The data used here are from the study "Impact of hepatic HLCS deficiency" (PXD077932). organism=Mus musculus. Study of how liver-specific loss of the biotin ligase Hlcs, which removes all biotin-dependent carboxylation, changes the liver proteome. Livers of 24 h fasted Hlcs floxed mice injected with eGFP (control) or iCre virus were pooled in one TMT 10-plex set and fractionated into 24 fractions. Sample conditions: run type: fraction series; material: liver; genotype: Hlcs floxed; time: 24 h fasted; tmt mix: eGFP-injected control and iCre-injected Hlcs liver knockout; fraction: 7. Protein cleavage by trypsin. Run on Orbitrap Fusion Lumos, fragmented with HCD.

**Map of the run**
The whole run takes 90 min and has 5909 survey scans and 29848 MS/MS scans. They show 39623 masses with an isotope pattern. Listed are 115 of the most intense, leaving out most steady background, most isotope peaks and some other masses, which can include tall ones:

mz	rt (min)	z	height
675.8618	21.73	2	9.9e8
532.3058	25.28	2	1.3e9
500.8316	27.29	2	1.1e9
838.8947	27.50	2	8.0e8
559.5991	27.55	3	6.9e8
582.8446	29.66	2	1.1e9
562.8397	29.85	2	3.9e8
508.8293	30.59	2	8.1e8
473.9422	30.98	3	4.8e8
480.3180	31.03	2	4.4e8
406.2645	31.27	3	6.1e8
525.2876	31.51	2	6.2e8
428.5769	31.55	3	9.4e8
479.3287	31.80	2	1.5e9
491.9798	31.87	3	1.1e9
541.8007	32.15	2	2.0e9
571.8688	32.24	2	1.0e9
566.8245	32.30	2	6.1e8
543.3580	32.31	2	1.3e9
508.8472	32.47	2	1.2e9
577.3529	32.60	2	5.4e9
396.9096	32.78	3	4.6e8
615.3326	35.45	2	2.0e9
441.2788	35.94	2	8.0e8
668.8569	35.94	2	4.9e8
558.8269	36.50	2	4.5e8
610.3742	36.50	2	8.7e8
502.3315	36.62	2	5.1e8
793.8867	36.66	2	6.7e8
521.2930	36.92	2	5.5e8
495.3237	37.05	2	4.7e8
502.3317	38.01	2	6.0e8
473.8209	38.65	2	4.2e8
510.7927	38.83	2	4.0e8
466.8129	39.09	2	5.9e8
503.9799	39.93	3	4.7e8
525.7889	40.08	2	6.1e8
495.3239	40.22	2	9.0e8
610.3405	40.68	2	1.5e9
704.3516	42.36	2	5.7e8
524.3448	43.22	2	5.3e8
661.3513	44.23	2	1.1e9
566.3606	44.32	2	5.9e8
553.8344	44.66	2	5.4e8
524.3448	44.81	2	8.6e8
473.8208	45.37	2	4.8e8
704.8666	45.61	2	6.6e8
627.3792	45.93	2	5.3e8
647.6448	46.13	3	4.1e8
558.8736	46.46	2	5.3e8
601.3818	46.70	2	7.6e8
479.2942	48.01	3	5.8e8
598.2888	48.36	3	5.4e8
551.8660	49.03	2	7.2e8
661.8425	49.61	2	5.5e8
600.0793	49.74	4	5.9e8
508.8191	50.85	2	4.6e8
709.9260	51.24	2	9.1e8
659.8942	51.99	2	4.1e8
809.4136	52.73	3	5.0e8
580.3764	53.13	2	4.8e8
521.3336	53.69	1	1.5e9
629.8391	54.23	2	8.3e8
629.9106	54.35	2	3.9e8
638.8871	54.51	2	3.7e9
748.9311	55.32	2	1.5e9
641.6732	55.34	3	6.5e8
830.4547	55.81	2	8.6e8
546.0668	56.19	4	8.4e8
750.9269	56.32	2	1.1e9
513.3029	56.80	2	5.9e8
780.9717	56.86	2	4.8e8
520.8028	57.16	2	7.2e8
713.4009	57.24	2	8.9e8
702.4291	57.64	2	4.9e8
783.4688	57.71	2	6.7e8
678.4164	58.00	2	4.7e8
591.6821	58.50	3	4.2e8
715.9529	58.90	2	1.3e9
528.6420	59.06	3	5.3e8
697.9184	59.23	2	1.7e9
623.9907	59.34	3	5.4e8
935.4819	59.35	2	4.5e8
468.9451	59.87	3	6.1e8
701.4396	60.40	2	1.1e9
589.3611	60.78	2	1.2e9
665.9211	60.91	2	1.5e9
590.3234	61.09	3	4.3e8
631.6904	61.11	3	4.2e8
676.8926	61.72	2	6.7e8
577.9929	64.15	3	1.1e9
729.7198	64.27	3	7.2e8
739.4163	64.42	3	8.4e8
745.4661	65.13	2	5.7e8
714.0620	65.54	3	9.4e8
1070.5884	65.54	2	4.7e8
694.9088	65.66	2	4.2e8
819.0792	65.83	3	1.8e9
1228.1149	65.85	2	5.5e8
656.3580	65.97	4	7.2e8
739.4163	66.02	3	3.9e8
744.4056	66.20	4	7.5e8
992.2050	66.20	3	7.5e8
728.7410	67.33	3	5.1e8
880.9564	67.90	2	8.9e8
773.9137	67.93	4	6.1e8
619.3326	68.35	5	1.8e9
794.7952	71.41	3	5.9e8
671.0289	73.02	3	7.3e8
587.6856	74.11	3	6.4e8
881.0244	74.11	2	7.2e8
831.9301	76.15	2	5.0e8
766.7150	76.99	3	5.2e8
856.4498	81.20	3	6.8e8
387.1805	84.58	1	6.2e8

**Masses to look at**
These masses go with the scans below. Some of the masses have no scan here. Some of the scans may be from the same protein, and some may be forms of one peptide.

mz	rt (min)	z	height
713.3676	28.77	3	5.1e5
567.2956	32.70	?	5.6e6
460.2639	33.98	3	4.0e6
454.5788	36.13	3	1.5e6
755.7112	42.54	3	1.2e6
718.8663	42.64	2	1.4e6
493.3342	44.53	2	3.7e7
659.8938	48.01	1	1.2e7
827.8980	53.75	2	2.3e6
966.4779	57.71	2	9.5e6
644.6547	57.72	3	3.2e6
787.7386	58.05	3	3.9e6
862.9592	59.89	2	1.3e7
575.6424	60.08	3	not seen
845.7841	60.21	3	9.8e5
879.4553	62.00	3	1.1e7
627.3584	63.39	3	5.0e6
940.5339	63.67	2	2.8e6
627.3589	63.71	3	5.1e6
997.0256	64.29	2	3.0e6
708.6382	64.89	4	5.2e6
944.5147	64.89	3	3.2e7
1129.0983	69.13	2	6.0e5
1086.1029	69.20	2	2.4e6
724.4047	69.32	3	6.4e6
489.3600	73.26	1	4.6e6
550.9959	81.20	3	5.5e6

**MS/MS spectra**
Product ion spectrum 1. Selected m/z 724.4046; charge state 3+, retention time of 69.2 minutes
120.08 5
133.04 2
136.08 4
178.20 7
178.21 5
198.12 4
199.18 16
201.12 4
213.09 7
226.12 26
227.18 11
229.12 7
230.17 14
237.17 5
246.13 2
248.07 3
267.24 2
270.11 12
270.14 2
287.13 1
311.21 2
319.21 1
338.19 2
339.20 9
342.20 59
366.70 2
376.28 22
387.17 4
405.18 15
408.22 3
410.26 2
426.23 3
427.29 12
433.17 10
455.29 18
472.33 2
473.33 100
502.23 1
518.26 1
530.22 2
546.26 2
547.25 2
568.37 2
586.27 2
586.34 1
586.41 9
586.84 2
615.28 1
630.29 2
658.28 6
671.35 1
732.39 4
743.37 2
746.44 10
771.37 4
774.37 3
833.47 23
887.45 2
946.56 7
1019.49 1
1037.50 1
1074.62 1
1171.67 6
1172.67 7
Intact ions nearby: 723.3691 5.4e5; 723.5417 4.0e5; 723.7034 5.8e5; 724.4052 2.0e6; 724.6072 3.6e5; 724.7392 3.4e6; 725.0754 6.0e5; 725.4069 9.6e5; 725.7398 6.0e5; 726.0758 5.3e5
Proposed peptides: {"IIDLIPDGYPQISC[Carbamidomethyl]LPK[TMT6plex]": "99%"}
Ion assignments: 473.33 = y2+, 342.20 = b3+, 226.12 = int PQ, 833.47 = y5+, 376.28 = y1+, 455.29 = b4+, 199.18 = a2+, 230.17 = tag ion, 270.11 = int PDG, 427.29 = a4+, 227.18 = b2+, 746.44 = y4+, 433.17 = int PDGY, 586.41 = y3+, 339.20 = int PQI, 946.56 = y6+, 229.12 = int ID, 1172.67 = y8+ 13C, 213.09 = int PD, 658.28 = int PDGYPQ, 1171.67 = y8+, 237.17 = y2++, 201.12 = int IS, 198.12 = int PQ-CO, 136.08 = Y immonium, 248.07 = int SC[Carbamidomethyl], 426.23 = int PQIS, 568.37 = b5+, 586.84 = y8++ 13C, 133.04 = C(cam) immonium, 586.27 = int PQISC[Carbamidomethyl], 530.22 = int PDGYP, 1074.62 = y7+, 586.34 = y8++

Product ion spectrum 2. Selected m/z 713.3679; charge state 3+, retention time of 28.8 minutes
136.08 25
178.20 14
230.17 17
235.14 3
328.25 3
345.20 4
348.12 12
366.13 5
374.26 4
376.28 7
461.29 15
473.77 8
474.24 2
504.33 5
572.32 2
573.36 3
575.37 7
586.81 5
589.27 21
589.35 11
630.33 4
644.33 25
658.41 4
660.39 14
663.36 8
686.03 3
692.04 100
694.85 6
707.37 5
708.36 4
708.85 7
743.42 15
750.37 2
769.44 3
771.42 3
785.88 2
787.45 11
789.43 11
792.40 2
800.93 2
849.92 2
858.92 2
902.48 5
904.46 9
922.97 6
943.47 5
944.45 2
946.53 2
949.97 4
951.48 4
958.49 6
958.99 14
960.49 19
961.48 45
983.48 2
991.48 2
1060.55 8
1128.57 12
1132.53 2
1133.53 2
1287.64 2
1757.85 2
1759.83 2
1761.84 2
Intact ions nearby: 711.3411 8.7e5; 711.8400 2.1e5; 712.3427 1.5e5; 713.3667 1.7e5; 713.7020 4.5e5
Proposed peptides: {"[TMT6plex]-DEDK[TMT6plex]PEDEM[Oxidation]AQK[TMT6plex]": "99%"}
Ion assignments: 692.04 = parent-CH4SO+++, 644.33 = b7++, 589.27 = b3+, 230.17 = tag ion, 1128.57 = y8-CH4SO+, 787.45 = y5-CH4SO+, 473.77 = b4++, 575.37 = y3+, 376.28 = y1+, 708.85 = b8++, 586.81 = b6++, 902.48 = y6-CH4SO+, 707.37 = parent-H2O+++, 504.33 = y2+, 345.20 = b1+, 658.41 = y4-CH4SO+, 946.53 = b4+, 474.24 = b2+, 1287.64 = b7+

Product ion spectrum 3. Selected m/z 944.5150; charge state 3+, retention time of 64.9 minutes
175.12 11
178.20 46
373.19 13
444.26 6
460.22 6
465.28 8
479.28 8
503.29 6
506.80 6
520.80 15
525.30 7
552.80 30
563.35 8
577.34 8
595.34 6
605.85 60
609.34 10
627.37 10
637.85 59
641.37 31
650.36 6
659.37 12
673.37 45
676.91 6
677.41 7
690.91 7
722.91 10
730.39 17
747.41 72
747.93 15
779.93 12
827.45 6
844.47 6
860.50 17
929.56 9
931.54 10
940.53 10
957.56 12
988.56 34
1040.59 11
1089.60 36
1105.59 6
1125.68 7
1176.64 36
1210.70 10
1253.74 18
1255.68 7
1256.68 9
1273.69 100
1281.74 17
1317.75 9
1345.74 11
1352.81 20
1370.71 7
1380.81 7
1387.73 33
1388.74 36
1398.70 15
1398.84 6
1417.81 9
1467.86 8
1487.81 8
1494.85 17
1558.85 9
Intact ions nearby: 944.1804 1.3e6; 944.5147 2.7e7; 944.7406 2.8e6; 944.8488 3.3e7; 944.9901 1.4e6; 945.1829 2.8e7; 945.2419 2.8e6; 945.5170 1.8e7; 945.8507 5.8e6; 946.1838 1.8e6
Proposed peptides: {"[TMT6plex]-IREESLM[Oxidation]LGAVNPSTGALPFQSLR": "99%"}
Ion assignments: 1273.69 = y12+, 747.41 = y6+, 637.85 = b9++, 673.37 = b10++, 1176.64 = y11+, 1388.74 = y13+ 13C, 1089.60 = y10+, 988.56 = y9+, 1387.73 = y13+, 552.80 = b7++, 1494.85 = b12-CH4SO+, 730.39 = y6-NH3+, 860.50 = y7+, 1281.74 = b10-CH4SO+, 373.19 = int PFQ, 957.56 = b6+, 779.93 = b12++, 175.12 = y1+, 1345.74 = b10+, 1040.59 = b7-CH4SO+, 609.34 = b8++, 931.54 = y8+, 1210.70 = b9-CH4SO+, 940.53 = b6-NH3+, 722.91 = b11++, 929.56 = a6+, 1558.85 = b12+, 1256.68 = b9-H2O+, 1317.75 = a10+, 479.28 = b6++, 1370.71 = y13-NH3+, 1255.68 = y12-H2O+, 1380.81 = b11-CH4SO+, 650.36 = y5+, 827.45 = b5-NH3+, 503.29 = y4+, 460.22 = int PFQS, 844.47 = b5+

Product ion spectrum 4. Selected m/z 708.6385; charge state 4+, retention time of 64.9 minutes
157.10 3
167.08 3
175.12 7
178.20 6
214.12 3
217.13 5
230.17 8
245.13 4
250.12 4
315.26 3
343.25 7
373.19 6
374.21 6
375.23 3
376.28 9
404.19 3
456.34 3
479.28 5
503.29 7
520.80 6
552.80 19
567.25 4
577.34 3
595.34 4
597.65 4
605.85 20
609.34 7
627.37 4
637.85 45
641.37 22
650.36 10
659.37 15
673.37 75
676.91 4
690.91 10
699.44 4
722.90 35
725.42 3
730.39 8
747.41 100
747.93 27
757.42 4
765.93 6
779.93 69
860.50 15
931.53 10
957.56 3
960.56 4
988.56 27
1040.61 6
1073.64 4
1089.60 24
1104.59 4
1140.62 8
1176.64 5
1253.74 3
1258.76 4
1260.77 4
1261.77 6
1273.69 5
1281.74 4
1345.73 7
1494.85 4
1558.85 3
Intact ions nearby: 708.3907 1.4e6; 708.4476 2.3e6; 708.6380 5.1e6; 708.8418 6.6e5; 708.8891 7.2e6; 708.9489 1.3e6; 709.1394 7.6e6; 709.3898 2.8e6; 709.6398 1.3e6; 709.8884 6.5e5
The same neutral mass as scan 3, in a different charge state and at about the same time. Recurring here: that scan's y5+, y6+, y7+, y8+, y9+, y10+, y11+ and y12+.
Proposed peptides: {"[TMT6plex]-IREESLM[Oxidation]LGAVNPSTGALPFQSLR": "99%"}
Ion assignments: 747.41 = y6+, 673.37 = b10++, 779.93 = b12++, 637.85 = b9++, 722.90 = b11++, 988.56 = y9+, 1089.60 = y10+, 552.80 = b7++, 860.50 = y7+, 931.53 = y8+, 650.36 = y5+, 730.39 = y6-NH3+, 230.17 = tag ion, 609.34 = b8++, 175.12 = y1+, 503.29 = y4+, 1345.73 = b10+, 343.25 = b1+, 373.19 = int PFQ, 374.21 = y6++, 1273.69 = y12+, 1176.64 = y11+, 479.28 = b6++, 217.13 = int PF-CO, 245.13 = int PF, 1281.74 = b10-CH4SO+, 1104.59 = b7+, 1494.85 = b12-CH4SO+, 375.23 = y3+, 315.26 = a1+, 214.12 = int VN, 1558.85 = b12+, 957.56 = b6+

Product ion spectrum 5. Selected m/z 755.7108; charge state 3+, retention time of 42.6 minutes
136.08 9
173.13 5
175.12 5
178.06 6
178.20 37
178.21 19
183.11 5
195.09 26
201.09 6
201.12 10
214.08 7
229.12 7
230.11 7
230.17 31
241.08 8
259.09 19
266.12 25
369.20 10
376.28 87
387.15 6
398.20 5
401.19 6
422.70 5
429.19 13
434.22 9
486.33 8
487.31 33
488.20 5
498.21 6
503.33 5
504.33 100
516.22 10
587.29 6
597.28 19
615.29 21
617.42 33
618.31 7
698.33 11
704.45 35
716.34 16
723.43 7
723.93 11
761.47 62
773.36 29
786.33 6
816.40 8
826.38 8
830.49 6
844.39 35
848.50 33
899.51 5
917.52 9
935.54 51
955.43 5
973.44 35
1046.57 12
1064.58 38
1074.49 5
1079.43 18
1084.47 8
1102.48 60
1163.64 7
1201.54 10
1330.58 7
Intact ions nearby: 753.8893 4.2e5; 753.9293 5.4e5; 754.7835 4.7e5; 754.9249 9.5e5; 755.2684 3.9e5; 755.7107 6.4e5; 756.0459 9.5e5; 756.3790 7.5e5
Proposed peptides: {"GHAYSVTGAEEVESSGSLQK[TMT6plex]": "99%"}
Ion assignments: 504.33 = y2+, 376.28 = y1+, 761.47 = y5+, 1102.48 = b11+, 935.54 = y7+, 1064.58 = y8+, 704.45 = y4+, 844.39 = b9+, 973.44 = b10+, 848.50 = y6+, 487.31 = y2-NH3+, 617.42 = y3+, 230.17 = tag ion, 773.36 = b8+, 195.09 = b2+, 266.12 = b3+, 615.29 = b6+, 259.09 = int EE, 597.28 = b6-H2O+, 716.34 = b7+, 429.19 = b4+, 1046.57 = y8-H2O+, 698.33 = b7-H2O+, 1201.54 = b12+, 516.22 = b5+, 201.12 = int VT, 917.52 = y7-H2O+, 136.08 = Y immonium, 1084.47 = b11-H2O+, 816.40 = a9+, 826.38 = b9-H2O+, 241.08 = int EE-H2O, 486.33 = y2-H2O+, 1163.64 = y9+, 229.12 = int EV, 1330.58 = b13+, 230.11 = int TGA, 201.09 = int AE, 587.29 = a6+, 387.15 = int GAEE, 830.49 = y6-H2O+, 498.21 = b5-H2O+, 401.19 = a4+, 955.43 = b10-H2O+, 1074.49 = a11+, 183.11 = int VT-H2O, 422.70 = b9++, 173.13 = int VT-CO

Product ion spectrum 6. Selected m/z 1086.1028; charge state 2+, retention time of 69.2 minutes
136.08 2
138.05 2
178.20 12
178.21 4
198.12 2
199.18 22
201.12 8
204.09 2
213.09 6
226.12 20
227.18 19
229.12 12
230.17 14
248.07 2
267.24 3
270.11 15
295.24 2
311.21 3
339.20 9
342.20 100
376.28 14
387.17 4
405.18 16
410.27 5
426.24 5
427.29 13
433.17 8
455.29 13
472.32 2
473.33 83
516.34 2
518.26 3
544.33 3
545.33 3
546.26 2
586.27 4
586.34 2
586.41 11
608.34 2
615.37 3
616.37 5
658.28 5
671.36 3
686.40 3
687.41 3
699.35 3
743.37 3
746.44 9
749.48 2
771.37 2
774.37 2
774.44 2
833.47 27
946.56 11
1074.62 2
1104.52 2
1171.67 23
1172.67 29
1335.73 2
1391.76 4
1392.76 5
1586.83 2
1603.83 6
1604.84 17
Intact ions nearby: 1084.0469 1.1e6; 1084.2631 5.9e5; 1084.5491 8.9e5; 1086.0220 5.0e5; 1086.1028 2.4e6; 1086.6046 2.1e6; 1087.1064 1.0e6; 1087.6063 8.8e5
Same neutral mass as scan 1, at another charge and at about the same time. The peaks in common include that scan's y2+, y3+, y4+, y5+, y6+, y7+, y8+ and y8++.
Proposed peptides: {"IIDLIPDGYPQISC[Carbamidomethyl]LPK[TMT6plex]": "99%"}
Ion assignments: 342.20 = b3+, 473.33 = y2+, 1172.67 = y8+ 13C, 833.47 = y5+, 1171.67 = y8+, 199.18 = a2+, 226.12 = int PQ, 227.18 = b2+, 270.11 = int PDG, 230.17 = tag ion, 376.28 = y1+, 427.29 = a4+, 455.29 = b4+, 229.12 = int ID, 946.56 = y6+, 586.41 = y3+, 746.44 = y4+, 339.20 = int PQI, 201.12 = int IS, 433.17 = int PDGY, 1603.83 = y12+, 213.09 = int PD, 1392.76 = y10+ 13C, 426.24 = int PQIS, 658.28 = int PDGYPQ, 586.27 = int PQISC[Carbamidomethyl], 1391.76 = y10+, 699.35 = int PQISC[Carbamidomethyl]L, 198.12 = int PQ-CO, 1074.62 = y7+, 136.08 = Y immonium, 586.34 = y8++, 248.07 = int SC[Carbamidomethyl]

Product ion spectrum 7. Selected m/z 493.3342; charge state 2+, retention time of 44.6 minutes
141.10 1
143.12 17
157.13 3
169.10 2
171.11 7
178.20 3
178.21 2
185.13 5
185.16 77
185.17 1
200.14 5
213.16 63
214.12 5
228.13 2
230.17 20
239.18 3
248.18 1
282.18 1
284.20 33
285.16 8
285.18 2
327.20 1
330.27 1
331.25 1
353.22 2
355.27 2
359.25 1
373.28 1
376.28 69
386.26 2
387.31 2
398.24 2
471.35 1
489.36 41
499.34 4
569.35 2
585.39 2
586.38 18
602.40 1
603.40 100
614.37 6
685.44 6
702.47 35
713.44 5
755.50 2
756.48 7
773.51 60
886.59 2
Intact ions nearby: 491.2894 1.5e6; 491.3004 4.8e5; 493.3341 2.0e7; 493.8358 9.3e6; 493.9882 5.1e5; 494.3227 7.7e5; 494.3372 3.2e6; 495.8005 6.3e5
Proposed peptides: {"VIAVNLK[TMT6plex]": "99%"}
Ion assignments: 603.40 = y3+, 185.16 = a2+, 376.28 = y1+, 213.16 = b2+, 773.51 = y5+, 489.36 = y2+, 702.47 = y4+, 284.20 = b3+, 230.17 = tag ion, 586.38 = y3-NH3+, 143.12 = int AV-CO, 285.16 = int AVN, 756.48 = y5-NH3+, 171.11 = int AV, 685.44 = y4-NH3+, 185.13 = int IA, 200.14 = int NL-CO, 214.12 = int VN, 157.13 = int IA-CO, 585.39 = y3-H2O+, 398.24 = int IAVN, 228.13 = int NL, 886.59 = y6+, 327.20 = int VNL, 471.35 = y2-H2O+, 359.25 = y1-NH3+

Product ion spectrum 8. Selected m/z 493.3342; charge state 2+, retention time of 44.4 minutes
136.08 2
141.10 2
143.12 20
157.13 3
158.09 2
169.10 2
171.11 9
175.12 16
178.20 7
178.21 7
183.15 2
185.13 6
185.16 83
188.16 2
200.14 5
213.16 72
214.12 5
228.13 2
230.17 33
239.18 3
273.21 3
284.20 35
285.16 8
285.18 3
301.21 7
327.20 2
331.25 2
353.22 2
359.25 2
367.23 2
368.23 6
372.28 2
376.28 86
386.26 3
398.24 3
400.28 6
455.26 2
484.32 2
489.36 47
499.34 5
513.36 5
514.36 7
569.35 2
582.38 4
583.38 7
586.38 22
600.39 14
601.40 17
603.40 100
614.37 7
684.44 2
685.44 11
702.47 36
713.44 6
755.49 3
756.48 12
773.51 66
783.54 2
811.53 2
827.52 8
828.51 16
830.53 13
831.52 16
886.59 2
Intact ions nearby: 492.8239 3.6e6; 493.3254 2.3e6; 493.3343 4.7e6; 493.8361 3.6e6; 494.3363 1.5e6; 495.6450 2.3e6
The same precursor as scan 7 and at about the same time. The peaks in common include that scan's b2+, b3+, y1+, y2+, y3+, y4+, y5+ and y6+.
Proposed peptides: {"VIAVNLK[TMT6plex]": "99%"}
Ion assignments: 603.40 = y3+, 376.28 = y1+, 185.16 = a2+, 213.16 = b2+, 773.51 = y5+, 489.36 = y2+, 702.47 = y4+, 284.20 = b3+, 230.17 = tag ion, 586.38 = y3-NH3+, 143.12 = int AV-CO, 756.48 = y5-NH3+, 685.44 = y4-NH3+, 171.11 = int AV, 285.16 = int AVN, 185.13 = int IA, 214.12 = int VN, 200.14 = int NL-CO, 398.24 = int IAVN, 157.13 = int IA-CO, 359.25 = y1-NH3+, 886.59 = y6+, 228.13 = int NL, 327.20 = int VNL

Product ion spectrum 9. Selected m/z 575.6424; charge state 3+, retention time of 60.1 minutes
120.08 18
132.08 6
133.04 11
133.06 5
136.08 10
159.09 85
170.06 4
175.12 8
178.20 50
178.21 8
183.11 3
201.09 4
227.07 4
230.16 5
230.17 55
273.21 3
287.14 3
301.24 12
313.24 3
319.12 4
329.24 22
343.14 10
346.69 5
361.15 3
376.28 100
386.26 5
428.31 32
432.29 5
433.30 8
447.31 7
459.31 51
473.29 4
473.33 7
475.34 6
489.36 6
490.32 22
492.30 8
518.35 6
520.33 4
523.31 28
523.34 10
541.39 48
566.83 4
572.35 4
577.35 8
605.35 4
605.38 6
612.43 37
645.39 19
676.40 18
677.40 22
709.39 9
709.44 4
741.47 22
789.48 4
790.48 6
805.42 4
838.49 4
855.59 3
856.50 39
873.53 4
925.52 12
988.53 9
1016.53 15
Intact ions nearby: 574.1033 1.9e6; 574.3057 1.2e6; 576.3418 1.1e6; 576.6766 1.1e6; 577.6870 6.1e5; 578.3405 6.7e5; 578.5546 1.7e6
Proposed peptides: {"[TMT6plex]-VVLAEDC[Carbamidomethyl]WM[Oxidation]K[TMT6plex]": "99%"}
Ion assignments: 376.28 = y1+, 159.09 = W immonium, 230.17 = tag ion, 459.31 = y2-CH4SO+, 541.39 = b3+, 856.50 = b6+, 612.43 = b4+, 428.31 = b2+, 523.31 = y2+, 329.24 = b1+, 741.47 = b5+, 645.39 = y3-CH4SO+, 1016.53 = b7+, 301.24 = a1+, 133.04 = C(cam) immonium, 988.53 = a7+, 709.39 = y3+, 346.69 = y3-NH3++, 201.09 = int AE, 805.42 = y4-CH4SO+, 838.49 = b6-H2O+

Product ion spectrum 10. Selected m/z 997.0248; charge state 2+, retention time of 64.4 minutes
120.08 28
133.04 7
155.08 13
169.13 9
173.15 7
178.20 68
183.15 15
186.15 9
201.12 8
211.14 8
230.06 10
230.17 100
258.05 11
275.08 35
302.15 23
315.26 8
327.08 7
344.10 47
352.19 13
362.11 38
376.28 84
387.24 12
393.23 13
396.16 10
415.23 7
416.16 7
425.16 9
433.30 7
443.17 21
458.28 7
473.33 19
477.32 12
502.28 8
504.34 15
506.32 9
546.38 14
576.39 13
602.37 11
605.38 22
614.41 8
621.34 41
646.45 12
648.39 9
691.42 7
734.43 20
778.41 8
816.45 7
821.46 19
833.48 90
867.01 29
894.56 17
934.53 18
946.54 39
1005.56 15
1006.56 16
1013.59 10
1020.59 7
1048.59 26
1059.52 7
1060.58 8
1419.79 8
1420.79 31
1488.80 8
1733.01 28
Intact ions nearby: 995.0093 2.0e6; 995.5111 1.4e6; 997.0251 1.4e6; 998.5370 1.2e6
Proposed peptides: {"C[Carbamidomethyl]NSVLPGFIATPMTQK[TMT6plex]": "99%"}
Ion assignments: 230.17 = tag ion, 833.48 = y5+, 376.28 = y1+, 344.10 = b3-H2O+, 362.11 = b3+, 275.08 = b2+, 120.08 = F immonium, 302.15 = int PGF, 605.38 = y3+, 443.17 = b4-H2O+, 934.53 = y6+, 1006.56 = y7+ 13C, 1005.56 = y7+, 504.34 = y2+, 258.05 = b2-NH3+, 1419.79 = y11+, 133.04 = a1+, 1059.52 = b10+, 816.45 = y5-NH3+, 415.23 = int LPGF

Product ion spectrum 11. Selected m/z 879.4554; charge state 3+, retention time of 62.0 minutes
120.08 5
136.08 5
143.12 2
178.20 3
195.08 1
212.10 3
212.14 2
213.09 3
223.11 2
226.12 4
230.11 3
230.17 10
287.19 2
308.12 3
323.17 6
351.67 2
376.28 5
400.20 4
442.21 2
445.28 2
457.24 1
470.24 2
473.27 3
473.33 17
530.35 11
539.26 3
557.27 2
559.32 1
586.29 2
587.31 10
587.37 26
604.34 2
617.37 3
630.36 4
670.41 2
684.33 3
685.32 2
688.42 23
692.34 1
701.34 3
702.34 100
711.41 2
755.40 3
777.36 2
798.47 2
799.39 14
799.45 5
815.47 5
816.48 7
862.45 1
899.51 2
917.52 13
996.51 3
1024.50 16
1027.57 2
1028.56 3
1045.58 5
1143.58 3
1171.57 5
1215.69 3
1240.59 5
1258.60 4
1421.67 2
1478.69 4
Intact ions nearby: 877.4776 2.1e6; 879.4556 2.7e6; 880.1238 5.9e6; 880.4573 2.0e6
Proposed peptides: {"[TMT6plex]-GWNDPPQFSYGLQTQTGGPK[TMT6plex]": "99%"}
Ion assignments: 702.34 = b4+, 587.37 = y4+, 688.42 = y5+, 473.33 = y2+, 1024.50 = b7+, 799.39 = b5+, 917.52 = y7+, 530.35 = y3+, 230.17 = tag ion, 587.31 = b3+, 816.48 = y6+, 323.17 = int PPQ, 376.28 = y1+, 799.45 = y6-NH3+, 1171.57 = b8+, 1240.59 = b9-H2O+, 120.08 = F immonium, 136.08 = Y immonium, 1045.58 = y8+, 1258.60 = b9+, 1478.69 = b11+, 226.12 = int PQ, 1215.69 = y10+, 996.51 = a7+, 212.10 = int GGP, 473.27 = b2+, 230.11 = int QT, 684.33 = b4-H2O+, 1143.58 = a8+, 308.12 = int SYG, 1028.56 = y8-NH3+, 213.09 = int DP, 287.19 = b1+, 445.28 = a2+, 899.51 = y7-H2O+, 798.47 = y6-H2O+, 685.32 = b4-NH3+, 470.24 = int PPQF, 1421.67 = b10+, 557.27 = int PPQFS, 1027.57 = y8-H2O+, 670.41 = y5-H2O+, 862.45 = y14-NH3++, 559.32 = a3+

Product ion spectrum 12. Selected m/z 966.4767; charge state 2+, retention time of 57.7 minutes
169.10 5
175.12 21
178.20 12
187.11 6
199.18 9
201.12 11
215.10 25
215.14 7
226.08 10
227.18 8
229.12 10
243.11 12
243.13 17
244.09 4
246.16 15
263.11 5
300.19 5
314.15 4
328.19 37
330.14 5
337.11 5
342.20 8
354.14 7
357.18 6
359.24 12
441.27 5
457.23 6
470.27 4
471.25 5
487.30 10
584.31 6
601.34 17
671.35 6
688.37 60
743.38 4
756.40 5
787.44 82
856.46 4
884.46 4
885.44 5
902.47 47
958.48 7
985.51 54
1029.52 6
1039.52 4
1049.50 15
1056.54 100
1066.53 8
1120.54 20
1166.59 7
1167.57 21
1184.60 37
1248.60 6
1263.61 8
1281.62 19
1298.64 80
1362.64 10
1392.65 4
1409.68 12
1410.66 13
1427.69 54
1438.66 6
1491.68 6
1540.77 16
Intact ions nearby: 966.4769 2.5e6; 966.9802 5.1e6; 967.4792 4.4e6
Proposed peptides: {"VDILENQAM[Oxidation]DVSNQLAR": "99%"}
Ion assignments: 1056.54 = y10-CH4SO+, 787.44 = y7+, 1298.64 = y12-CH4SO+, 688.37 = y6+, 985.51 = y9-CH4SO+, 1427.69 = y13-CH4SO+, 902.47 = y8+, 328.19 = b3+, 1184.60 = y11-CH4SO+, 215.10 = b2+, 175.12 = y1+, 1120.54 = y10+, 243.13 = int LE, 601.34 = y5+, 1540.77 = y14-CH4SO+, 1049.50 = y9+, 246.16 = y2+, 243.11 = int NQ, 359.24 = y3+, 201.12 = int DI-CO, 226.08 = int EN-H2O, 1362.64 = y12+, 229.12 = int DI, 487.30 = y4+, 199.18 = int IL-CO, 227.18 = int IL, 342.20 = int DIL, 215.14 = int LE-CO, 187.11 = a2+, 1248.60 = y11+, 1491.68 = y13+, 671.35 = y6-NH3+, 357.18 = int LEN, 584.31 = y5-NH3+, 330.14 = int SNQ, 300.19 = a3+, 885.44 = y8-NH3+, 441.27 = b4+, 471.25 = int DILE, 470.27 = y4-NH3+, 314.15 = int NQA, 884.46 = y8-H2O+, 244.09 = int EN

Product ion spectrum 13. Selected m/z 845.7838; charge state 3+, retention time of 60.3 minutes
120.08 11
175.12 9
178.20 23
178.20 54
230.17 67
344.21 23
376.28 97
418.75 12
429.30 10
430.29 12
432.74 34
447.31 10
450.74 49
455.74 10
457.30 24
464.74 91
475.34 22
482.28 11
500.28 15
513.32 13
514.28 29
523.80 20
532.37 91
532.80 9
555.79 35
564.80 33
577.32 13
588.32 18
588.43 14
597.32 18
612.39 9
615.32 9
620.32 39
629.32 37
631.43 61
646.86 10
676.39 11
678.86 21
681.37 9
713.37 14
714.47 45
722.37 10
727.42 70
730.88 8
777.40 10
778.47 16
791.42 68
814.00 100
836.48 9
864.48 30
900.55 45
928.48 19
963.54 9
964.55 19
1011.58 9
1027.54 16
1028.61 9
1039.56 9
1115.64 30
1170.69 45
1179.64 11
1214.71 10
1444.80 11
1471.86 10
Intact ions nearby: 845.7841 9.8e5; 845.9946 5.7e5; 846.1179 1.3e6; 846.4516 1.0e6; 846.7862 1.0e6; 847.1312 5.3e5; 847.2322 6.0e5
Proposed peptides: {"[TMT6plex]-SLM[Oxidation]VDHVTEVSQWM[Oxidation]VGVK[TMT6plex]": "99%"}
Ion assignments: 376.28 = y1+, 532.37 = y3+, 464.74 = b6++, 727.42 = b5-CH4SO+, 791.42 = b5+, 230.17 = tag ion, 631.43 = y4+, 900.55 = y6-CH4SO+, 714.47 = y5-CH4SO+, 620.32 = b9-H2O++, 629.32 = b9++, 555.79 = b8-H2O++, 564.80 = b8++, 1115.64 = y8-CH4SO+, 864.48 = b6-CH4SO+, 514.28 = b7++, 475.34 = y2+, 678.86 = b10++, 928.48 = b6+, 964.55 = y6+, 778.47 = y5+, 1027.54 = b7+, 713.37 = b11-H2O++, 513.32 = b3-CH4SO+, 577.32 = b3+, 430.29 = b2+, 1444.80 = y11-CH4SO+, 1179.64 = y8+, 676.39 = b4+, 777.40 = b12-H2O++, 722.37 = b11++, 1214.71 = y9-CH4SO+, 455.74 = b6-H2O++, 612.39 = b4-CH4SO+, 963.54 = b7-CH4SO+, 1028.61 = y7-CH4SO+

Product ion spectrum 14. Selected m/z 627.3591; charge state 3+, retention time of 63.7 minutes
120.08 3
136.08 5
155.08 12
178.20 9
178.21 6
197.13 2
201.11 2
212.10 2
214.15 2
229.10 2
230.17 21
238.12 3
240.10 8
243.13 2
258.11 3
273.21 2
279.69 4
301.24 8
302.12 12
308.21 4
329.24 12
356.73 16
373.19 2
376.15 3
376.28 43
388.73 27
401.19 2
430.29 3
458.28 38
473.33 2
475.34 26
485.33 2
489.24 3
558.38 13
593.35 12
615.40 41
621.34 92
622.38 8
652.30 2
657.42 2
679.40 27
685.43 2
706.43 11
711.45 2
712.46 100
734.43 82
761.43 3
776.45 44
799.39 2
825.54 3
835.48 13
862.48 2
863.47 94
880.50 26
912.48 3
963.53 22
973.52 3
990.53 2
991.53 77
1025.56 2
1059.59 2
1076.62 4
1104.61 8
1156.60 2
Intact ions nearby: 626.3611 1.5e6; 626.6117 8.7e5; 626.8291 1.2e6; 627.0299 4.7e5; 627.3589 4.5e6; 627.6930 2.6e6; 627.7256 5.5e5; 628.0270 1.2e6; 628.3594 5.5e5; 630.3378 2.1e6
Proposed peptides: {"[TMT6plex]-VEYLEQLPGM[Oxidation]VK[TMT6plex]": "99%"}
Ion assignments: 712.46 = y5-CH4SO+, 863.47 = b5+, 621.34 = b3+, 734.43 = b4+, 991.53 = b6+, 776.45 = y5+, 376.28 = y1+, 615.40 = y4-CH4SO+, 458.28 = b2+, 388.73 = y5++, 679.40 = y4+, 475.34 = y2+, 963.53 = a6+, 230.17 = tag ion, 356.73 = y5-CH4SO++, 558.38 = y3-CH4SO+, 835.48 = a5+, 329.24 = b1+, 302.12 = int PGM[Oxidation], 593.35 = a3+, 155.08 = int PG, 706.43 = a4+, 301.24 = a1+, 240.10 = int EQ-H2O, 1104.61 = b7+, 622.38 = y3+, 136.08 = Y immonium, 1076.62 = a7+, 430.29 = a2+, 825.54 = y6-CH4SO+, 973.52 = b6-H2O+, 258.11 = int EQ, 243.13 = int LE, 401.19 = int PGM[Oxidation]V

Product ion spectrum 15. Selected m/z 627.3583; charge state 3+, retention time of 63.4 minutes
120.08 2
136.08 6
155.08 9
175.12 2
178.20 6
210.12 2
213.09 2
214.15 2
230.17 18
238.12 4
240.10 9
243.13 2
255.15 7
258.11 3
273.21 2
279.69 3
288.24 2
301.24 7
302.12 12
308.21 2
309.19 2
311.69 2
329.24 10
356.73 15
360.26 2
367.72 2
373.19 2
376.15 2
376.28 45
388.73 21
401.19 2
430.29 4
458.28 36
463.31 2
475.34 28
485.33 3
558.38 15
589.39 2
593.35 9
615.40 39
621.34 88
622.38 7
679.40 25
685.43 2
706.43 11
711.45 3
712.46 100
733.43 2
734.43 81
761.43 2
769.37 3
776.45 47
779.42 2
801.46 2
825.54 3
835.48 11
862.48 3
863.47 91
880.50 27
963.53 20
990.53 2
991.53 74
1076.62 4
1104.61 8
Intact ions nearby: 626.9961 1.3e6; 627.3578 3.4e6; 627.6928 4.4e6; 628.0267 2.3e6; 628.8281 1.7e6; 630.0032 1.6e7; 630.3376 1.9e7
Same precursor as scan 14 and at about the same time. Shared peaks include scan 14's b6+, b7+, y1+, y2+, y3+, y4+, y5+ and y5++.
Proposed peptides: {"[TMT6plex]-VEYLEQLPGM[Oxidation]VK[TMT6plex]": "99%"}
Ion assignments: 712.46 = y5-CH4SO+, 863.47 = b5+, 621.34 = b3+, 734.43 = b4+, 991.53 = b6+, 776.45 = y5+, 376.28 = y1+, 615.40 = y4-CH4SO+, 458.28 = b2+, 475.34 = y2+, 679.40 = y4+, 388.73 = y5++, 963.53 = a6+, 230.17 = tag ion, 356.73 = y5-CH4SO++, 558.38 = y3-CH4SO+, 302.12 = int PGM[Oxidation], 835.48 = a5+, 706.43 = a4+, 329.24 = b1+, 593.35 = a3+, 155.08 = int PG, 240.10 = int EQ-H2O, 1104.61 = b7+, 301.24 = a1+, 622.38 = y3+, 136.08 = Y immonium, 1076.62 = a7+, 430.29 = a2+, 279.69 = y3-CH4SO++, 825.54 = y6-CH4SO+, 258.11 = int EQ, 401.19 = int PGM[Oxidation]V, 243.13 = int LE, 311.69 = y3++

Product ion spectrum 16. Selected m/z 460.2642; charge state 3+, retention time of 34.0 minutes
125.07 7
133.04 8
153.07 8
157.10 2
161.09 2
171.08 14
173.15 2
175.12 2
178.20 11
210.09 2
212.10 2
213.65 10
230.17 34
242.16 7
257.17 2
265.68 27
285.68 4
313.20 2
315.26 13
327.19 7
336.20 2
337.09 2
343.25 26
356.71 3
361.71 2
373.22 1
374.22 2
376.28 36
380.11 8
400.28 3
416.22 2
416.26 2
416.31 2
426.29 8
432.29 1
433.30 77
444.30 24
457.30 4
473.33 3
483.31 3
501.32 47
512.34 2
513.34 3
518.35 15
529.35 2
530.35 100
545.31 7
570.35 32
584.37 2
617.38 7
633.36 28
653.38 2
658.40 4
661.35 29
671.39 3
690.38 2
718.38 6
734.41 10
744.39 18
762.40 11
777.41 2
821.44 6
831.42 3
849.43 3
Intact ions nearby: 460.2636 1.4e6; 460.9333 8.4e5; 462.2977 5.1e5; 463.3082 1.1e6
Proposed peptides: {"[TMT6plex]-ITGC[Carbamidomethyl]TSPGK[TMT6plex]": "99%"}
Ion assignments: 530.35 = y3+, 433.30 = y2+, 501.32 = b3+, 376.28 = y1+, 230.17 = tag ion, 661.35 = b4+, 633.36 = a4+, 265.68 = y3++, 343.25 = b1+, 444.30 = b2+, 744.39 = b5-H2O+, 315.26 = a1+, 762.40 = b5+, 734.41 = a5+, 426.29 = b2-H2O+, 133.04 = C(cam) immonium, 617.38 = y4+, 821.44 = a6+, 473.33 = a3+, 483.31 = b3-H2O+, 831.42 = b6-H2O+, 849.43 = b6+, 416.31 = a2+, 512.34 = y3-H2O+

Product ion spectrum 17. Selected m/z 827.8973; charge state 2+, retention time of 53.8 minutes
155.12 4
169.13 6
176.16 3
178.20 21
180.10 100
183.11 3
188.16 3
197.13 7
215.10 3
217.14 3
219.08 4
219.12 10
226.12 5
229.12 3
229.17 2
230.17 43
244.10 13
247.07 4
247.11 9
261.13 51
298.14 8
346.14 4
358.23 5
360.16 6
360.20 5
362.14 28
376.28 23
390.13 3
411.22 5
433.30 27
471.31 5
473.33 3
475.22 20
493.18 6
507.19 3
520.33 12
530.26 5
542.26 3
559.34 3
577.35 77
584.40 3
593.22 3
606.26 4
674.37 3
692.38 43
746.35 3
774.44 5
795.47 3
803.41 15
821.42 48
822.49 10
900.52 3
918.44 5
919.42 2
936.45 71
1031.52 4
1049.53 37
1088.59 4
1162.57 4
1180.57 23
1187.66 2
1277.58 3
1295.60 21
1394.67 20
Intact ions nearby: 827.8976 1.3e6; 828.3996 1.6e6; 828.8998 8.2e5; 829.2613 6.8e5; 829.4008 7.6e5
Proposed peptides: {"IM[Oxidation]VDMLDEDGSGK[TMT6plex]": "99%"}
Ion assignments: 577.35 = y4+, 936.45 = y7+, 261.13 = b2+, 821.42 = y6+, 692.38 = y5+, 230.17 = tag ion, 1049.53 = y8+, 362.14 = int M[Oxidation]VD, 433.30 = y2+, 1180.57 = y9+, 376.28 = y1+, 1295.60 = y10+, 1394.67 = y11+, 475.22 = b4+, 803.41 = y6-H2O+, 520.33 = y3+, 219.12 = int M[Oxidation]V-CO, 247.11 = int M[Oxidation]V, 197.13 = b2-CH4SO+, 493.18 = int M[Oxidation]VDM, 360.16 = int DML, 918.44 = y7-H2O+, 360.20 = b3+, 411.22 = b4-CH4SO+, 1031.52 = y8-H2O+, 247.07 = int DM, 346.14 = int VDM, 219.08 = int DM-CO, 1162.57 = y9-H2O+, 606.26 = b5+, 215.10 = int VD, 674.37 = y5-H2O+, 1277.58 = y10-H2O+, 542.26 = b5-CH4SO+, 559.34 = y4-H2O+, 229.12 = int LD, 919.42 = y7-NH3+

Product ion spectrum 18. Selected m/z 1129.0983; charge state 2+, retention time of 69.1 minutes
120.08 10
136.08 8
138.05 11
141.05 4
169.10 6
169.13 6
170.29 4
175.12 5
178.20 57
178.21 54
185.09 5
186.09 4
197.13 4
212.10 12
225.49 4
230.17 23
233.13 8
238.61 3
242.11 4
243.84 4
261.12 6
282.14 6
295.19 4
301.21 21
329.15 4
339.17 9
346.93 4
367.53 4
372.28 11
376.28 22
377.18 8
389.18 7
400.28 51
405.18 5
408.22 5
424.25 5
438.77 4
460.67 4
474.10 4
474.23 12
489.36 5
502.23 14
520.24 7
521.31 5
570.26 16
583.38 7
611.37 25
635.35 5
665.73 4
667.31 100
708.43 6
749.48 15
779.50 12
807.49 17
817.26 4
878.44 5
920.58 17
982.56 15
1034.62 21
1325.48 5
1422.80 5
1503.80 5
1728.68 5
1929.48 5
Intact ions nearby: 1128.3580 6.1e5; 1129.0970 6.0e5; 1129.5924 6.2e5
Proposed peptides: {"[TMT6plex]-AVPNPVINPYQPAPPSGYF": "99%"}
Ion assignments: 667.31 = y6+, 400.28 = b2+, 611.37 = b4+, 230.17 = tag ion, 1034.62 = b8+, 301.21 = b1+, 807.49 = b6+, 920.58 = b7+, 570.26 = y5+, 502.23 = int PPSGY, 779.50 = a6+, 212.10 = int PN, 372.28 = a2+, 120.08 = F immonium, 339.17 = int PPSG, 233.13 = int PY-CO, 136.08 = Y immonium, 389.18 = int PYQ, 583.38 = a4+, 169.13 = int VP-CO, 169.10 = int PA, 282.14 = int PPS, 708.43 = b5+, 261.12 = int PY, 185.09 = int PS, 408.22 = int VPNP, 424.25 = int NPVI, 1422.80 = b11+, 405.18 = int PSGY, 635.35 = int PNPVIN, 521.31 = int PNPVI, 329.15 = y2+, 197.13 = int VP, 242.11 = int PSG

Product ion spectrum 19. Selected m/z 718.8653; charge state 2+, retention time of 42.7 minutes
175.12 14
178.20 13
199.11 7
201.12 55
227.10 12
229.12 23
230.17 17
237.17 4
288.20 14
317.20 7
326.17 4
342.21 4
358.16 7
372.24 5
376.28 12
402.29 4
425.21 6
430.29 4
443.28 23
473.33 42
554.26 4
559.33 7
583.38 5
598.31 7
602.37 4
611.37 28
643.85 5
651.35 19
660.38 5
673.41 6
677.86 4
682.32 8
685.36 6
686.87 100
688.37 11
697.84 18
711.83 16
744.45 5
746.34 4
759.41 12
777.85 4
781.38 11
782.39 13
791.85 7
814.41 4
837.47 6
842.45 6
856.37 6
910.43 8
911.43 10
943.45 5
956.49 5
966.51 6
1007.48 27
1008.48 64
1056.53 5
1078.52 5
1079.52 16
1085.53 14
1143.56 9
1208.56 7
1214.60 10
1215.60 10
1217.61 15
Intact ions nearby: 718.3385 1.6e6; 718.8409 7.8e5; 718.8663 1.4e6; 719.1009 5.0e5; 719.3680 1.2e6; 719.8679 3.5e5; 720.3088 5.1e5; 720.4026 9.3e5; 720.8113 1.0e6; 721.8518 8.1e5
Proposed peptides: {"[TMT6plex]-SIEEAM[Oxidation]NEIR": "90%"}
Ion assignments: 686.87 = parent-CH4SO++, 230.17 = tag ion, 288.20 = y2+, 1085.53 = b8-CH4SO+, 175.12 = y1+, 759.41 = b5+, 688.37 = b4+, 317.20 = b1+, 559.33 = b3+, 842.45 = b6-CH4SO+, 685.36 = y6-CH4SO+, 660.38 = a4+, 956.49 = b7-CH4SO+, 1056.53 = y9-CH4SO+, 943.45 = y8-CH4SO+, 814.41 = y7-CH4SO+, 402.29 = a2+, 430.29 = b2+

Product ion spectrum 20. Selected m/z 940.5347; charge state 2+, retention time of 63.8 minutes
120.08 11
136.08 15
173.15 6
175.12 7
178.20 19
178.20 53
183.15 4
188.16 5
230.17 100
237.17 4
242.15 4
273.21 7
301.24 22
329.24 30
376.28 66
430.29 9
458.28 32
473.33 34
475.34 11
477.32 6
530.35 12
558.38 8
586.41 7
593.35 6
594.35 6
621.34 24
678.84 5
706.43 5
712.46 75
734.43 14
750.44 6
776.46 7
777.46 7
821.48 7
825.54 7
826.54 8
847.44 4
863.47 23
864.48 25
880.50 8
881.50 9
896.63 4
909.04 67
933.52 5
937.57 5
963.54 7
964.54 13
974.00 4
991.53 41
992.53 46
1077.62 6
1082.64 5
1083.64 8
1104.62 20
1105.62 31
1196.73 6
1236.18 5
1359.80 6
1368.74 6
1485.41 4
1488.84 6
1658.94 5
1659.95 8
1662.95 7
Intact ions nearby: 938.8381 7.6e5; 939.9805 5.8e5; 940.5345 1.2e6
The same neutral mass as scan 14, in a different charge state and at about the same time. Recurring here: that scan's b3+, b4+, b5+, b6+, b7+, y1+, y2+ and y5+.
Proposed peptides: {"[TMT6plex]-VEYLEQLPGM[Oxidation]VK[TMT6plex]": "99%"}
Ion assignments: 230.17 = tag ion, 712.46 = y5-CH4SO+, 376.28 = y1+, 992.53 = b6+ 13C, 991.53 = b6+, 458.28 = b2+, 329.24 = b1+, 864.48 = b5+ 13C, 621.34 = b3+, 863.47 = b5+, 301.24 = a1+, 1104.62 = b7+, 136.08 = Y immonium, 734.43 = b4+, 475.34 = y2+, 430.29 = a2+, 558.38 = y3-CH4SO+, 776.46 = y5+, 963.54 = a6+, 825.54 = y6-CH4SO+, 593.35 = a3+, 1082.64 = y8-CH4SO+, 706.43 = a4+

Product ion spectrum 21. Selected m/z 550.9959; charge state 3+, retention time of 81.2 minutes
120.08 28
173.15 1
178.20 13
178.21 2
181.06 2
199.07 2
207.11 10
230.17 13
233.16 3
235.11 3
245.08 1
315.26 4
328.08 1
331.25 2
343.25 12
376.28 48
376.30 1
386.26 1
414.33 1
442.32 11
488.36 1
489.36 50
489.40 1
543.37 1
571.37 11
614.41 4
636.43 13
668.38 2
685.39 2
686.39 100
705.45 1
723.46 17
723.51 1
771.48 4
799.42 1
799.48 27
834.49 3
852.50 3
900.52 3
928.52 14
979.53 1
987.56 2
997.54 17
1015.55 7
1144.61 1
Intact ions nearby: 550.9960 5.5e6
Proposed peptides: {"[TMT6plex]-LVEDLESFLK[TMT6plex]": "99%"}
Ion assignments: 686.39 = b4+, 489.36 = y2+, 376.28 = y1+, 120.08 = F immonium, 799.48 = b5+, 997.54 = b7-H2O+, 723.46 = y4+, 928.52 = b6+, 636.43 = y3+, 230.17 = tag ion, 343.25 = b1+, 571.37 = b3+, 442.32 = b2+, 207.11 = int SF-CO, 1015.55 = b7+, 771.48 = a5+, 315.26 = a1+, 852.50 = y5+, 900.52 = a6+, 834.49 = y5-H2O+, 235.11 = int SF, 668.38 = b4-H2O+, 987.56 = a7+, 1144.61 = b8-H2O+, 245.08 = int ED, 705.45 = y4-H2O+, 543.37 = a3+, 414.33 = a2+

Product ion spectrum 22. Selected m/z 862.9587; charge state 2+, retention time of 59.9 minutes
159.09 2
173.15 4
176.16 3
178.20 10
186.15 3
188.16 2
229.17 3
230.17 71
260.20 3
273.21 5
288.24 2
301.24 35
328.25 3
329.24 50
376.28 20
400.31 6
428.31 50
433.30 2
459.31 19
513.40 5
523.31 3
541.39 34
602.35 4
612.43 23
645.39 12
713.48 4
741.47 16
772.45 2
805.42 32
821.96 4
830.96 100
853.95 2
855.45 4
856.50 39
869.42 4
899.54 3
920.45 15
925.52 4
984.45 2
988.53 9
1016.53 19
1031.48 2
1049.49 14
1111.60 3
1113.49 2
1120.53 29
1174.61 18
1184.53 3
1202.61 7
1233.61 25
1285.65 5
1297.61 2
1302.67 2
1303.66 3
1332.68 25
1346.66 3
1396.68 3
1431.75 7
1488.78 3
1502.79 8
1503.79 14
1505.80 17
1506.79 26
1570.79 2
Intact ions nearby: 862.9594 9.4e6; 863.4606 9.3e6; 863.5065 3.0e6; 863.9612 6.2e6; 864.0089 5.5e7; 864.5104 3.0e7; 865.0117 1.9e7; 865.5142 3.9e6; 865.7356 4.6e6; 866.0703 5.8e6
Same neutral mass as scan 9, at another charge and at about the same time. Recurring here: scan 9's b2+, b3+, b4+, b5+, b6+, b7+, y1+ and y2+.
Proposed peptides: {"[TMT6plex]-VVLAEDC[Carbamidomethyl]WM[Oxidation]K[TMT6plex]": "99%"}
Ion assignments: 830.96 = parent-CH4SO++, 230.17 = tag ion, 329.24 = b1+, 428.31 = b2+, 856.50 = b6+, 301.24 = a1+, 541.39 = b3+, 805.42 = y4-CH4SO+, 1120.53 = y7-CH4SO+, 1332.68 = y9-CH4SO+, 1233.61 = y8-CH4SO+, 612.43 = b4+, 376.28 = y1+, 1016.53 = b7+, 459.31 = y2-CH4SO+, 1174.61 = a8+, 741.47 = b5+, 920.45 = y5-CH4SO+, 1049.49 = y6-CH4SO+, 645.39 = y3-CH4SO+, 988.53 = a7+, 1202.61 = b8+, 400.31 = a2+, 1285.65 = b9-CH4SO+, 513.40 = a3+, 869.42 = y4+, 713.48 = a5+, 523.31 = y2+, 1184.53 = y7+, 1396.68 = y9+, 1297.61 = y8+, 159.09 = W immonium, 984.45 = y5+, 1113.49 = y6+, 853.95 = parent-H2O++

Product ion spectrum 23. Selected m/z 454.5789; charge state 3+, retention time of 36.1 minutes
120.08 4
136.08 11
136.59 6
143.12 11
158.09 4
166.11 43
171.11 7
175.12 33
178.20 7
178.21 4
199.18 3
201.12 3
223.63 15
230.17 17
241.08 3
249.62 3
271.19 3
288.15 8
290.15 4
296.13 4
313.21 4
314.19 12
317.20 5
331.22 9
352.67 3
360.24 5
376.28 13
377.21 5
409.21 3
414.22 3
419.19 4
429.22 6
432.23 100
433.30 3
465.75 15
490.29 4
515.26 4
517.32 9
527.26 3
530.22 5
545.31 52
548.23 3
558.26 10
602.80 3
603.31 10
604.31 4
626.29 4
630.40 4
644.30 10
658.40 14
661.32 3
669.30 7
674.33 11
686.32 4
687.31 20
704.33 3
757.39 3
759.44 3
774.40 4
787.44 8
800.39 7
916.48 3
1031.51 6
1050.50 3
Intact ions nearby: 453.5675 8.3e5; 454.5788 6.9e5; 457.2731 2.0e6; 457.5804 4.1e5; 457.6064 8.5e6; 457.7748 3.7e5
Proposed peptides: {"[TMT6plex]-SDLLEEDRR": "99%"}
Ion assignments: 432.23 = b2+, 545.31 = b3+, 166.11 = y2++, 175.12 = y1+, 687.31 = y5-NH3+, 230.17 = tag ion, 465.75 = y7++, 223.63 = y3++, 658.40 = b4+, 314.19 = y2-NH3+, 558.26 = y4-NH3+, 517.32 = a3+, 331.22 = y2+, 787.44 = b5+, 288.15 = y4++, 800.39 = y6-NH3+, 1031.51 = b7+, 429.22 = y3-NH3+, 530.22 = int EEDR, 317.20 = b1+, 313.21 = y2-H2O+, 630.40 = a4+, 686.32 = y5-H2O+, 158.09 = y1-NH3+, 916.48 = b6+, 352.67 = y5++, 409.21 = y6++, 759.44 = a5+, 414.22 = b2-H2O+, 704.33 = y5+

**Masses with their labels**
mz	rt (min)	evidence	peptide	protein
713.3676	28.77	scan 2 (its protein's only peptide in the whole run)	[TMT6plex]-DEDK[TMT6plex]PEDEM[Oxidation]AQK[TMT6plex]	Camsap3 (rests on one peptide)
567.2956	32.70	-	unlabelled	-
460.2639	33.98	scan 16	[TMT6plex]-ITGC[Carbamidomethyl]TSPGK[TMT6plex]	Cct4
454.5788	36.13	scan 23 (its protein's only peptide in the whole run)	[TMT6plex]-SDLLEEDRR	Rab24 (rests on one peptide)
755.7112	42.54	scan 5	GHAYSVTGAEEVESSGSLQK[TMT6plex]	Capn2
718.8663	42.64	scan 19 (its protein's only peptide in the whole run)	[TMT6plex]-SIEEAM[Oxidation]NEIR	Spag7 (rests on one peptide)
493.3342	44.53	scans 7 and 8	VIAVNLK[TMT6plex]	Hsd17b8
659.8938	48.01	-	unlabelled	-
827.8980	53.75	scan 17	IM[Oxidation]VDMLDEDGSGK[TMT6plex]	Capn2
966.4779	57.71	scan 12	VDILENQAM[Oxidation]DVSNQLAR	Gstm4
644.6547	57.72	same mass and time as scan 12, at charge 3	VDILENQAM[Oxidation]DVSNQLAR	Gstm4
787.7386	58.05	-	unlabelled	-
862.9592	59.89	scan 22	[TMT6plex]-VVLAEDC[Carbamidomethyl]WM[Oxidation]K[TMT6plex]	Agmat
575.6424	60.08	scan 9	[TMT6plex]-VVLAEDC[Carbamidomethyl]WM[Oxidation]K[TMT6plex]	Agmat
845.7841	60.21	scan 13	[TMT6plex]-SLM[Oxidation]VDHVTEVSQWM[Oxidation]VGVK[TMT6plex]	Sra1
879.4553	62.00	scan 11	[TMT6plex]-GWNDPPQFSYGLQTQTGGPK[TMT6plex]	Sra1
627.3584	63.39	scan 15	[TMT6plex]-VEYLEQLPGM[Oxidation]VK[TMT6plex]	Gstm4
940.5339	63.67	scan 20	[TMT6plex]-VEYLEQLPGM[Oxidation]VK[TMT6plex]	Gstm4
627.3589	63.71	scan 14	[TMT6plex]-VEYLEQLPGM[Oxidation]VK[TMT6plex]	Gstm4
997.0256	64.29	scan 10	C[Carbamidomethyl]NSVLPGFIATPMTQK[TMT6plex]	Hsd17b8
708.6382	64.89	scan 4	[TMT6plex]-IREESLM[Oxidation]LGAVNPSTGALPFQSLR	Agmat
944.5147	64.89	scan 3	[TMT6plex]-IREESLM[Oxidation]LGAVNPSTGALPFQSLR	Agmat
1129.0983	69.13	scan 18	[TMT6plex]-AVPNPVINPYQPAPPSGYF	Pabpc1
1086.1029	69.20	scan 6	IIDLIPDGYPQISC[Carbamidomethyl]LPK[TMT6plex]	Atp1b3
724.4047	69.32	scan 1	IIDLIPDGYPQISC[Carbamidomethyl]LPK[TMT6plex]	Atp1b3
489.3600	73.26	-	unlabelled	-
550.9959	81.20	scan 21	[TMT6plex]-LVEDLESFLK[TMT6plex]	Atp1b3

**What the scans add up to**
- Scans 1, 6 and 21: 2 peptides of Sodium/potassium-transporting ATPase subunit beta-3 (Atp1b3, P97370). These scans cover residues 106-115 and 178-194 of its 278 residues.
- Scans 3, 4, 9 and 22: 2 peptides of Guanidino acid hydrolase, mitochondrial (Agmat, A2AS89). These scans cover residues 103-126 and 250-259 of its 358 residues.
- Scans 5 and 17: 2 peptides of Calpain-2 catalytic subunit (Capn2, O08529). These scans cover residues 261-280 and 579-591 of its 700 residues.
- Scans 7, 8 and 10: 2 peptides of (3R)-3-hydroxyacyl-CoA dehydrogenase (Hsd17b8, P50171). These scans cover residues 121-127 and 192-207 of its 259 residues.
- Scans 11 and 13: 2 peptides of Steroid receptor RNA activator 1 (Sra1, Q80VJ2). These scans cover residues 14-33 and 168-185 of its 220 residues.
- Scans 12, 14, 15 and 20: 2 peptides of Glutathione S-transferase Mu 4 (Gstm4, Q8R5I6). These scans cover residues 97-113 and 125-136 of its 218 residues.